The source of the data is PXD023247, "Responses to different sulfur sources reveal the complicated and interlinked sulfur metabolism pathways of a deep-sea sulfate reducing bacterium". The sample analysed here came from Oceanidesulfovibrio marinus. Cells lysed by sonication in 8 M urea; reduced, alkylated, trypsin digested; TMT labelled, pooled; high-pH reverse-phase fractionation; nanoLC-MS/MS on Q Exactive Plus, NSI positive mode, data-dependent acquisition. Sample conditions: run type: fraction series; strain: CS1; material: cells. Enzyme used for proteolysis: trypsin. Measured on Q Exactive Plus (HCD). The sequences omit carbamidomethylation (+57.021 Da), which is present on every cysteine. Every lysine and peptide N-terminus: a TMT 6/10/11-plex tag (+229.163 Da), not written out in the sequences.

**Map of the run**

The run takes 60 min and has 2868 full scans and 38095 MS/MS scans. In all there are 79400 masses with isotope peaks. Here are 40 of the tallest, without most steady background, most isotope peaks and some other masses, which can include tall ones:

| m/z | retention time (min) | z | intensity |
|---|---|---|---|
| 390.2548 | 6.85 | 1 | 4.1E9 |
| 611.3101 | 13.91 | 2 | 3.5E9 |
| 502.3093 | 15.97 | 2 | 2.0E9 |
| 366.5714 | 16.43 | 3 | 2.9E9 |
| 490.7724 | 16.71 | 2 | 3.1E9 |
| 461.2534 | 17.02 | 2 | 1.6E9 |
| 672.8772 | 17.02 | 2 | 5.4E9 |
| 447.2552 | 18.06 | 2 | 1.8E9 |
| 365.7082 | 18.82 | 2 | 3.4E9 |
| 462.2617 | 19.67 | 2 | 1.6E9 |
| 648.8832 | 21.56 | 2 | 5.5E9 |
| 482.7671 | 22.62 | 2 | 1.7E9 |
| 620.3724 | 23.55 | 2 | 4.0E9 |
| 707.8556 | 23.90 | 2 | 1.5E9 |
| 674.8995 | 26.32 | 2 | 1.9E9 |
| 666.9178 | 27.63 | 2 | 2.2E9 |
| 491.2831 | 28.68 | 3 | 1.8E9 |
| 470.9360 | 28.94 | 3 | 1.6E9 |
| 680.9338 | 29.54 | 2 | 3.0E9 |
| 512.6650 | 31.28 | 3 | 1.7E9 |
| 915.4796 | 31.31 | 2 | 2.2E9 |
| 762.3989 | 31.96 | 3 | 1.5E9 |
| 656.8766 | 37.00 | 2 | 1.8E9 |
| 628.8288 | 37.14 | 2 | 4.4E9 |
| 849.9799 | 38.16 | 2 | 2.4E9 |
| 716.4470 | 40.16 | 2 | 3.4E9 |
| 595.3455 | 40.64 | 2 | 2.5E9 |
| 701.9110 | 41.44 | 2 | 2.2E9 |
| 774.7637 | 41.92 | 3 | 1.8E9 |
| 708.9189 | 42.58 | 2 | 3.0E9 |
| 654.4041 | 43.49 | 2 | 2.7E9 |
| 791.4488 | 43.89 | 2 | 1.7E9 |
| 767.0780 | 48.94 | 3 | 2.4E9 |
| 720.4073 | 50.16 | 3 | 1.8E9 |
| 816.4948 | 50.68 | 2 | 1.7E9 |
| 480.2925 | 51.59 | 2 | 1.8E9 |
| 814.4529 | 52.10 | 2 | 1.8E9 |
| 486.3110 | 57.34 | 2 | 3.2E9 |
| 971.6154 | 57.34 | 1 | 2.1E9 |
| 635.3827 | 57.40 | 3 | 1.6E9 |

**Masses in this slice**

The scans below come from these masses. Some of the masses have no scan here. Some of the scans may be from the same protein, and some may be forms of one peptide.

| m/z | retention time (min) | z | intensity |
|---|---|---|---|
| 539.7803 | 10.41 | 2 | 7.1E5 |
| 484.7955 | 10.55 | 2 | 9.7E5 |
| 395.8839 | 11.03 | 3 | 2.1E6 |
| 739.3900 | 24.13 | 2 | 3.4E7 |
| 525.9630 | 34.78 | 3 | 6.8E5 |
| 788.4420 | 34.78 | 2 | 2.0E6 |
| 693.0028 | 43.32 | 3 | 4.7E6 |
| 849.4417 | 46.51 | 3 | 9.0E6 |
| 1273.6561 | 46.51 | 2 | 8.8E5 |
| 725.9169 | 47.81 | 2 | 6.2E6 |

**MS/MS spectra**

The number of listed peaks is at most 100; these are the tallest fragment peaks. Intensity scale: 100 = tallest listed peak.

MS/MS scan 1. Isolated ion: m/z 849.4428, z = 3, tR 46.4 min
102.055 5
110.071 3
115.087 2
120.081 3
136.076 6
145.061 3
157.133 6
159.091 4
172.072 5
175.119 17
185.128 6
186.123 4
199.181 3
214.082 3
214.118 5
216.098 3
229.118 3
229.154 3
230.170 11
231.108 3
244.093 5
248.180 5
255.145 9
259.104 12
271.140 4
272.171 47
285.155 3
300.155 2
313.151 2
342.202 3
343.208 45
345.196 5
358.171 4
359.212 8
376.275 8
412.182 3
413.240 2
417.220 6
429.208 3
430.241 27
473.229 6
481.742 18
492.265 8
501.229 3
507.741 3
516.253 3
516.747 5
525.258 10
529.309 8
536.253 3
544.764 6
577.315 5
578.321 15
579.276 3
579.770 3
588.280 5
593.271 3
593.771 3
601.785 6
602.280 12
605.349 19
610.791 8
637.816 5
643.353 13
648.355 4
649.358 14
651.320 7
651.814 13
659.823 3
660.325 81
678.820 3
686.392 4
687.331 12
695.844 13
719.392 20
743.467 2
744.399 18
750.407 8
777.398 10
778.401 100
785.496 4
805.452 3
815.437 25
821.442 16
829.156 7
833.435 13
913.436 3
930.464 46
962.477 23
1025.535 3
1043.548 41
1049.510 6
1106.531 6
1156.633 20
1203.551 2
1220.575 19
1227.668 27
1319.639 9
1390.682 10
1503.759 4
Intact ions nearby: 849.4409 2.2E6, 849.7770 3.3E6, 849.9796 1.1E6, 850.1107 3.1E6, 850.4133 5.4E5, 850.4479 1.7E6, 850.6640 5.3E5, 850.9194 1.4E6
Likeliest peptide: DFLNNESGNVAILDATNVSAPR, secure, 99%
Interpreted peaks: [(102.055, "imm E"), (120.081, "imm F"), (145.061, "internal SG"), (157.133, "internal AI-CO"), (172.072, "internal GN"), (175.119, "y(1)"), (185.128, "internal AI"), (186.123, "internal NV-CO"), (214.118, "internal NV"), (216.098, "internal TN"), (229.118, "internal LD"), (230.170, "tag ion"), (244.093, "internal NE"), (255.145, "y(2)-NH3"), (259.104, "internal SGN"), (271.140, "internal GNV"), (272.171, "y(2)"), (285.155, "internal NVA"), (300.155, "internal LDA"), (342.202, "internal ILD"), (343.208, "y(3)"), (345.196, "b(1)"), (358.171, "internal SGNV"), (413.240, "internal AILD"), (430.241, "y(4)"), (492.265, "b(2)"), (529.309, "y(5)"), (605.349, "b(3)"), (643.353, "y(6)"), (719.392, "b(4)"), (744.399, "y(7)"), (815.437, "y(8)"), (833.435, "b(5)"), (913.436, "y(9)-NH3"), (930.464, "y(9)"), (962.477, "b(6)"), (1025.535, "y(10)-H2O"), (1043.548, "y(10)"), (1049.510, "b(7)"), (1106.531, "b(8)"), (1156.633, "y(11)"), (1203.551, "b(9)-NH3"), (1220.575, "b(9)"), (1227.668, "y(12)"), (1319.639, "b(10)"), (1390.682, "b(11)"), (1503.759, "b(12)")]

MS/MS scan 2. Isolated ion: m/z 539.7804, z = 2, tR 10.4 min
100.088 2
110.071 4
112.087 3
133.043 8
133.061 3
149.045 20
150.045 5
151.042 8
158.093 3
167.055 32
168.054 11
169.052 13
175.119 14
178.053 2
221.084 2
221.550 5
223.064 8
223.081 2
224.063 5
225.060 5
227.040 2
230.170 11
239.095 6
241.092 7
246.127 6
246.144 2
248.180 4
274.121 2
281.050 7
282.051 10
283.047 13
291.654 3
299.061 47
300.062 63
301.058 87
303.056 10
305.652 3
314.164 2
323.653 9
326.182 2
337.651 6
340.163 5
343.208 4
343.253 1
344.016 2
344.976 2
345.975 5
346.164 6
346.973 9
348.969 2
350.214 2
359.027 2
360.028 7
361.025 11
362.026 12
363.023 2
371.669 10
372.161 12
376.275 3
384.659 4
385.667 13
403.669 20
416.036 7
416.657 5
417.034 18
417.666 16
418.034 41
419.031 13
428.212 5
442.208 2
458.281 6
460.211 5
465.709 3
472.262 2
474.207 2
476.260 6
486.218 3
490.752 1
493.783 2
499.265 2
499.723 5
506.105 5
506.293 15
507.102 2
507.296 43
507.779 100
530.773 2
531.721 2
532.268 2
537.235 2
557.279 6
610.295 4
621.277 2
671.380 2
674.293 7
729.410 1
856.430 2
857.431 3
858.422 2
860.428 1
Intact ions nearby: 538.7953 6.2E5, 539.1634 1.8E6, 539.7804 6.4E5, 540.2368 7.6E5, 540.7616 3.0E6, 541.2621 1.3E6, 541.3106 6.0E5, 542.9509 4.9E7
Likeliest peptide: LDGQNM(+15.99)R, probable, 90%
Interpreted peaks: [(112.087, "imm R-NH3"), (158.093, "y(1)-NH3"), (175.119, "y(1)"), (230.170, "tag ion"), (274.121, "y(4)-NH3^2+"), (343.253, "b(1)"), (458.281, "b(2)"), (507.779, "prec-CH4SO^2+"), (530.773, "prec-H2O^2+"), (557.279, "y(5)-CH4SO"), (621.277, "y(5)")]

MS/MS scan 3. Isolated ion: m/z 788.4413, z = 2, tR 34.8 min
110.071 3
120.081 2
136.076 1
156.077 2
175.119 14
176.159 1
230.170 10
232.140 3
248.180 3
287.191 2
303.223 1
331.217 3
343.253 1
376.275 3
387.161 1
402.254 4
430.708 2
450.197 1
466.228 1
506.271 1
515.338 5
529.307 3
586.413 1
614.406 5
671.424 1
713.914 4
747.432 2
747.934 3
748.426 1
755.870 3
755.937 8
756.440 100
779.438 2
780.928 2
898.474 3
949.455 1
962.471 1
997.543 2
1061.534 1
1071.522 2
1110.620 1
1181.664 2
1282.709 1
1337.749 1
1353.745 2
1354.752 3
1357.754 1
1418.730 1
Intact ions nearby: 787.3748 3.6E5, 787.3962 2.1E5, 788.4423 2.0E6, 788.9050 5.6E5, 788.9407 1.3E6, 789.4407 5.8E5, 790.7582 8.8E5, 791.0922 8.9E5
Likeliest peptide: TALVGM(+15.99)QILNDR, secure, 99%
Interpreted peaks: [(175.119, "y(1)"), (230.170, "tag ion"), (303.223, "a(1)"), (331.217, "b(1)"), (387.161, "y(3)-NH3"), (402.254, "b(2)"), (515.338, "b(3)"), (586.413, "a(4)"), (614.406, "b(4)"), (671.424, "b(5)"), (756.440, "prec-CH4SO^2+"), (779.438, "prec-H2O^2+"), (898.474, "y(8)-CH4SO"), (962.471, "y(8)"), (997.543, "y(9)-CH4SO"), (1061.534, "y(9)"), (1110.620, "y(10)-CH4SO"), (1181.664, "y(11)-CH4SO")]

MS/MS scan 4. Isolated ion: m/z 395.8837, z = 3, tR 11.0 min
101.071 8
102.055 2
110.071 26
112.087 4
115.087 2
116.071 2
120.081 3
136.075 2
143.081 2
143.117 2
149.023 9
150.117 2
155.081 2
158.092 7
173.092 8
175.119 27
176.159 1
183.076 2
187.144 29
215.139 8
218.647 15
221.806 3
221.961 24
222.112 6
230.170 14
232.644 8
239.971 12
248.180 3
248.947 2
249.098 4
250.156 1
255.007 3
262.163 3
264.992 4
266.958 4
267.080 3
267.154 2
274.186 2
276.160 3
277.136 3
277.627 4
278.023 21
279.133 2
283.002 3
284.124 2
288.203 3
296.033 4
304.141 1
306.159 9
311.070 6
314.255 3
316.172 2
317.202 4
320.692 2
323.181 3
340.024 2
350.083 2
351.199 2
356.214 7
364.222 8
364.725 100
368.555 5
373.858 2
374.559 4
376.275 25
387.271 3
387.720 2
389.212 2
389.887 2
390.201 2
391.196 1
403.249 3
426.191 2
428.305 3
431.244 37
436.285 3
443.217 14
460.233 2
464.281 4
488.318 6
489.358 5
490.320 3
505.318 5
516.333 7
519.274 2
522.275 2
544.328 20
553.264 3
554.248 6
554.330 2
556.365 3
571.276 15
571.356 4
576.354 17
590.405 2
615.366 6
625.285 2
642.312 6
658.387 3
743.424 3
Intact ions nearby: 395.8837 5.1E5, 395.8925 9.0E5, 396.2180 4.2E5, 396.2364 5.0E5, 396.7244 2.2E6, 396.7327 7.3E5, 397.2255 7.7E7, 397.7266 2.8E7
Likeliest peptide: SNLAQHMR, secure, 99%
Interpreted peaks: [(101.071, "imm Q"), (110.071, "imm H"), (112.087, "imm R-NH3"), (158.092, "y(1)-NH3"), (175.119, "y(1)"), (222.112, "y(3)^2+"), (230.170, "tag ion"), (277.627, "y(4)-NH3^2+"), (306.159, "y(2)"), (317.202, "b(1)"), (403.249, "a(2)"), (426.191, "y(3)-NH3"), (431.244, "b(2)"), (443.217, "y(3)"), (516.333, "a(3)"), (544.328, "b(3)"), (553.264, "y(4)-H2O"), (554.248, "y(4)-NH3"), (571.276, "y(4)"), (615.366, "b(4)"), (625.285, "y(5)-NH3"), (642.312, "y(5)"), (743.424, "b(5)")]

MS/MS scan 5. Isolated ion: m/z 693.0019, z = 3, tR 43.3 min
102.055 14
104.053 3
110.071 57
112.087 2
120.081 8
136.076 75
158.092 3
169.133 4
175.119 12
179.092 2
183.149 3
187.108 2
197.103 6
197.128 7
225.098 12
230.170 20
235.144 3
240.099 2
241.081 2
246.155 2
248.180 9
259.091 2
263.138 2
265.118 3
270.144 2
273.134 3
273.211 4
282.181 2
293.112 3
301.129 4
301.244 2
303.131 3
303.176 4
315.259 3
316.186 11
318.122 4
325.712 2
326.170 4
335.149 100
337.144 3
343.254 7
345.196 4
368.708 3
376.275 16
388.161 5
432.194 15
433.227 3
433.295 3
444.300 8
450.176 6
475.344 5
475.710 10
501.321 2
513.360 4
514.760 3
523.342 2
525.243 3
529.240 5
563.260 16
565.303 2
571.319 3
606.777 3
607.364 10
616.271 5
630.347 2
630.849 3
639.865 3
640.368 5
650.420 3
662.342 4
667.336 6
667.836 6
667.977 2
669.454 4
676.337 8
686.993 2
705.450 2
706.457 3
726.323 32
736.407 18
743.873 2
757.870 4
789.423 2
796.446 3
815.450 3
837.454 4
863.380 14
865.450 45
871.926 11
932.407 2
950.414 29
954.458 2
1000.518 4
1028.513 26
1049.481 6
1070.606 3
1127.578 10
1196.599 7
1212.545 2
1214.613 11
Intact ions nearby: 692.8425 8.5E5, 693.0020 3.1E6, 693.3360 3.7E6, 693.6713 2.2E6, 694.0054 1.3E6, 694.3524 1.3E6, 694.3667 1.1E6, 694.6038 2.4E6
Likeliest peptide: LTYEEYVSHYLDCR, secure, 99%
Interpreted peaks: [(102.055, "imm E"), (110.071, "imm H"), (112.087, "imm R-NH3"), (136.076, "imm Y"), (158.092, "y(1)-NH3"), (175.119, "y(1)"), (187.108, "internal VS"), (197.103, "internal SH-CO"), (225.098, "internal SH"), (230.170, "tag ion"), (235.144, "internal YV-CO"), (241.081, "internal EE-H2O"), (259.091, "internal EE"), (263.138, "internal YV"), (265.118, "internal TY"), (273.134, "internal HY-CO"), (293.112, "internal YE"), (301.129, "internal HY"), (315.259, "a(1)"), (318.122, "y(2)-NH3"), (335.149, "y(2)"), (343.254, "b(1)"), (388.161, "internal SHY"), (432.194, "y(6)^2+"), (444.300, "b(2)"), (450.176, "y(3)"), (475.710, "y(7)^2+"), (525.243, "y(8)^2+"), (529.240, "internal HYLD"), (563.260, "y(4)"), (606.777, "y(9)^2+"), (607.364, "b(3)"), (667.336, "b(9)-H2O^2+"), (667.836, "b(9)-H2O^2+ isotope"), (676.337, "b(9)^2+"), (686.993, "prec-H2O^3+"), (726.323, "y(5)"), (736.407, "b(4)"), (757.870, "b(10)^2+"), (837.454, "a(5)"), (863.380, "y(6)"), (865.450, "b(5)"), (871.926, "b(12)^2+"), (932.407, "y(7)-H2O"), (950.414, "y(7)"), (1000.518, "a(6)"), (1028.513, "b(6)"), (1049.481, "y(8)"), (1127.578, "b(7)"), (1196.599, "b(8)-H2O"), (1212.545, "y(9)"), (1214.613, "b(8)")]

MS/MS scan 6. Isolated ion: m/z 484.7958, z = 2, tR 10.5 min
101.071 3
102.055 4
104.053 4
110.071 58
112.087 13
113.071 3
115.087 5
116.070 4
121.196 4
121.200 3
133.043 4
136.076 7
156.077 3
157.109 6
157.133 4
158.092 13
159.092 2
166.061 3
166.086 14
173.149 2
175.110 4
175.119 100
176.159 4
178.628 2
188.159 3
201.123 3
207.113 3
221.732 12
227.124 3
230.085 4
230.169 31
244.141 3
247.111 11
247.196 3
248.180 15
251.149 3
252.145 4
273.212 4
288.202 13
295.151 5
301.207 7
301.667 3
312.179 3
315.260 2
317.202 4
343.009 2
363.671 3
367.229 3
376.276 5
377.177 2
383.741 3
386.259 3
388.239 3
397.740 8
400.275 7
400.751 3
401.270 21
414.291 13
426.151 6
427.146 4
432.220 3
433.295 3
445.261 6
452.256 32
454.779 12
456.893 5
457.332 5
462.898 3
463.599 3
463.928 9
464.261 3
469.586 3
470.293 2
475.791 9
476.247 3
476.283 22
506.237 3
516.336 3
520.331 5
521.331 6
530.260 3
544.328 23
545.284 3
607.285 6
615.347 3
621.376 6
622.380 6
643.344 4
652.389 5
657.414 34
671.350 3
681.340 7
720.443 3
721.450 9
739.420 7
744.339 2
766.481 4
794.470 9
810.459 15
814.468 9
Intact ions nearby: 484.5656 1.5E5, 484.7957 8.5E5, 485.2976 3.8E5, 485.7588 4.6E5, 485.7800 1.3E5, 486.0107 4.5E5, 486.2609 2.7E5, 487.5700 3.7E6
Likeliest peptide: SAGVLHR, probable, 95%
Interpreted peaks: [(110.071, "imm H"), (112.087, "imm R-NH3"), (157.109, "y(1)-H2O"), (158.092, "y(1)-NH3"), (175.119, "y(1)"), (230.169, "tag ion"), (295.151, "y(2)-NH3"), (312.179, "y(2)"), (317.202, "b(1)"), (388.239, "b(2)"), (397.740, "b(6)^2+"), (445.261, "b(3)"), (475.791, "prec-H2O^2+"), (476.283, "prec-NH3^2+"), (516.336, "a(4)"), (544.328, "b(4)"), (652.389, "y(6)"), (657.414, "b(5)"), (766.481, "a(6)"), (794.470, "b(6)")]

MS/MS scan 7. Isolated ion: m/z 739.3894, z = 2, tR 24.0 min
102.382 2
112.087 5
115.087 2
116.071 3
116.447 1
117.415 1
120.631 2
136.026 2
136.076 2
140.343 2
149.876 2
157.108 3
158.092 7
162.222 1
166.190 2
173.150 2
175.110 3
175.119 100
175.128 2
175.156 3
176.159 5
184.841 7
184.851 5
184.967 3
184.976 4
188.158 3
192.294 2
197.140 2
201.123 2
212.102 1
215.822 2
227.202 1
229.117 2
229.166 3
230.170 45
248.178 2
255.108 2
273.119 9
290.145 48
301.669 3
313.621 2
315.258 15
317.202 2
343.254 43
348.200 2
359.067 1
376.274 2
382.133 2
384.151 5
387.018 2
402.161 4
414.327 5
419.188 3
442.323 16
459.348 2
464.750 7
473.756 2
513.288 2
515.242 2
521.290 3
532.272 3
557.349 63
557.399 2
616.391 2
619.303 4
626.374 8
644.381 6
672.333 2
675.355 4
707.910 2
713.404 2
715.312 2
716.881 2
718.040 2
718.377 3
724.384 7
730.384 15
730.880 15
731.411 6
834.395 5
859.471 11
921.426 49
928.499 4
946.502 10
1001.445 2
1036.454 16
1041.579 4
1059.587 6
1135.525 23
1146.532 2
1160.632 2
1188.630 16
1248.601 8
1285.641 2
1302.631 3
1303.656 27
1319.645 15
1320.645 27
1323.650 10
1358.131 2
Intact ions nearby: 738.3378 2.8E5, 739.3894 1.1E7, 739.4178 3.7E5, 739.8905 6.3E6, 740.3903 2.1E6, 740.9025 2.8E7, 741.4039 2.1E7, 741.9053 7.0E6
Likeliest peptide: LVDSSQSLEDR, secure, 99%
Interpreted peaks: [(112.087, "imm R-NH3"), (157.108, "y(1)-H2O"), (158.092, "y(1)-NH3"), (175.119, "y(1)"), (201.123, "internal SL"), (230.170, "tag ion"), (273.119, "y(2)-NH3"), (290.145, "y(2)"), (315.258, "a(1)"), (343.254, "b(1)"), (402.161, "y(3)-NH3"), (414.327, "a(2)"), (419.188, "y(3)"), (442.323, "b(2)"), (515.242, "y(4)-NH3"), (532.272, "y(4)"), (557.349, "b(3)"), (619.303, "y(5)"), (626.374, "b(4)-H2O"), (644.381, "b(4)"), (713.404, "b(5)-H2O"), (730.384, "prec-H2O^2+"), (730.880, "prec-NH3^2+"), (731.411, "b(5)"), (834.395, "y(7)"), (859.471, "b(6)"), (921.426, "y(8)"), (928.499, "b(7)-H2O"), (946.502, "b(7)"), (1036.454, "y(9)"), (1041.579, "b(8)-H2O"), (1059.587, "b(8)"), (1135.525, "y(10)"), (1160.632, "a(9)"), (1188.630, "b(9)"), (1285.641, "b(10)-H2O"), (1303.656, "b(10)")]

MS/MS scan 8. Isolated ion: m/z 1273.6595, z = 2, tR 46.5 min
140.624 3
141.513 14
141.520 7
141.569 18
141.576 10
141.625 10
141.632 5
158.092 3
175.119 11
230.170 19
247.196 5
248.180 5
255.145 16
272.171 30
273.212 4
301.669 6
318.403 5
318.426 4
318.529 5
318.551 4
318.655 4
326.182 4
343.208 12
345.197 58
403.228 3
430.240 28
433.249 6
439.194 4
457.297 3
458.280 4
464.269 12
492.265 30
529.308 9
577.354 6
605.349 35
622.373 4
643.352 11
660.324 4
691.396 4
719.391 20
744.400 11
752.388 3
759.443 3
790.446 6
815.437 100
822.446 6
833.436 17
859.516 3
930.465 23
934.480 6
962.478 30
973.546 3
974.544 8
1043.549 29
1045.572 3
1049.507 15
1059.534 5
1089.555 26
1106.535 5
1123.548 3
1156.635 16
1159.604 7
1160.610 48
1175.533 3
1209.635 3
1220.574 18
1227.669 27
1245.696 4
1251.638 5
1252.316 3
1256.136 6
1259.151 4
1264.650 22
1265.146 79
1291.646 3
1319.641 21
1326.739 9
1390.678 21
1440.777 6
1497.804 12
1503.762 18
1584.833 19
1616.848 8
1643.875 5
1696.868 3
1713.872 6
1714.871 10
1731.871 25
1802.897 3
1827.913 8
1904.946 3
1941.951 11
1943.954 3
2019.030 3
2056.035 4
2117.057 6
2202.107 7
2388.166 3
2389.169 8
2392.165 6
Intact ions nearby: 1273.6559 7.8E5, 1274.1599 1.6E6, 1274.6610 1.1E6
Same neutral mass as scan 1, in a different charge state and at about the same time. Shared peaks include scan 1's y(5), y(6), y(7), y(8), y(9), y(10), y(11) and y(12).
Likeliest peptide: DFLNNESGNVAILDATNVSAPR, secure, 99%
Interpreted peaks: [(158.092, "y(1)-NH3"), (175.119, "y(1)"), (230.170, "tag ion"), (255.145, "y(2)-NH3"), (272.171, "y(2)"), (326.182, "y(3)-NH3"), (343.208, "y(3)"), (345.197, "b(1)"), (430.240, "y(4)"), (464.269, "a(2)"), (492.265, "b(2)"), (529.308, "y(5)"), (577.354, "a(3)"), (605.349, "b(3)"), (643.352, "y(6)"), (691.396, "a(4)"), (719.391, "b(4)"), (744.400, "y(7)"), (815.437, "y(8)"), (833.436, "b(5)"), (930.465, "y(9)"), (934.480, "a(6)"), (962.478, "b(6)"), (1043.549, "y(10)"), (1049.507, "b(7)"), (1106.535, "b(8)"), (1156.635, "y(11)"), (1220.574, "b(9)"), (1227.669, "y(12)"), (1264.650, "prec-H2O^2+"), (1265.146, "prec-NH3^2+"), (1291.646, "a(10)"), (1319.641, "b(10)"), (1326.739, "y(13)"), (1390.678, "b(11)"), (1440.777, "y(14)"), (1497.804, "y(15)"), (1503.762, "b(12)"), (1584.833, "y(16)"), (1616.848, "b(13)"), (1713.872, "y(17)"), (1714.871, "y(17) isotope"), (1731.871, "b(14)"), (1802.897, "b(15)"), (1827.913, "y(18)"), (1941.951, "y(19)"), (2117.057, "b(18)"), (2202.107, "y(21)")]

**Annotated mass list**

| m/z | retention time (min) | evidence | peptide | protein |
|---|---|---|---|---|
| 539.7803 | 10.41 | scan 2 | LDGQNM(+15.99)R | HAMP domain-containing protein (A0ABX6NCJ1) |
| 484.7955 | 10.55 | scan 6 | SAGVLHR | HAMP domain-containing protein (A0ABX6NCJ1) |
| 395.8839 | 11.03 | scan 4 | SNLAQHMR | HAMP domain-containing protein (A0ABX6NCJ1) |
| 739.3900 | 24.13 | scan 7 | LVDSSQSLEDR | HAMP domain-containing protein (A0ABX6NCJ1) |
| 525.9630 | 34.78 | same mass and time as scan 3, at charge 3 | TALVGM(+15.99)QILNDR | HAMP domain-containing protein (A0ABX6NCJ1) |
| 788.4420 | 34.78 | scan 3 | TALVGM(+15.99)QILNDR | HAMP domain-containing protein (A0ABX6NCJ1) |
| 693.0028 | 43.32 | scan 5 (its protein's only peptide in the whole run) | LTYEEYVSHYLDCR | Polysaccharide biosynthesis enzyme WcbI domain-containing protein (A0A6P1ZF98) (rests on one peptide) |
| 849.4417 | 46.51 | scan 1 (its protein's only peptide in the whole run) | DFLNNESGNVAILDATNVSAPR | 6-phosphofructokinase (A0A6P1ZFA1) (rests on one peptide) |
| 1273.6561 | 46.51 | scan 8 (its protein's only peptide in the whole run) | DFLNNESGNVAILDATNVSAPR | 6-phosphofructokinase (A0A6P1ZFA1) (rests on one peptide) |
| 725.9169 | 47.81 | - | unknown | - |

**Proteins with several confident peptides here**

- Scans 2, 3, 4, 6 and 7: 5 peptides of HAMP domain-containing protein (E8L03_02695, A0ABX6NCJ1). These scans cover residues 48-55, 136-142, 154-160, 205-216 and 321-331 of its 732 residues.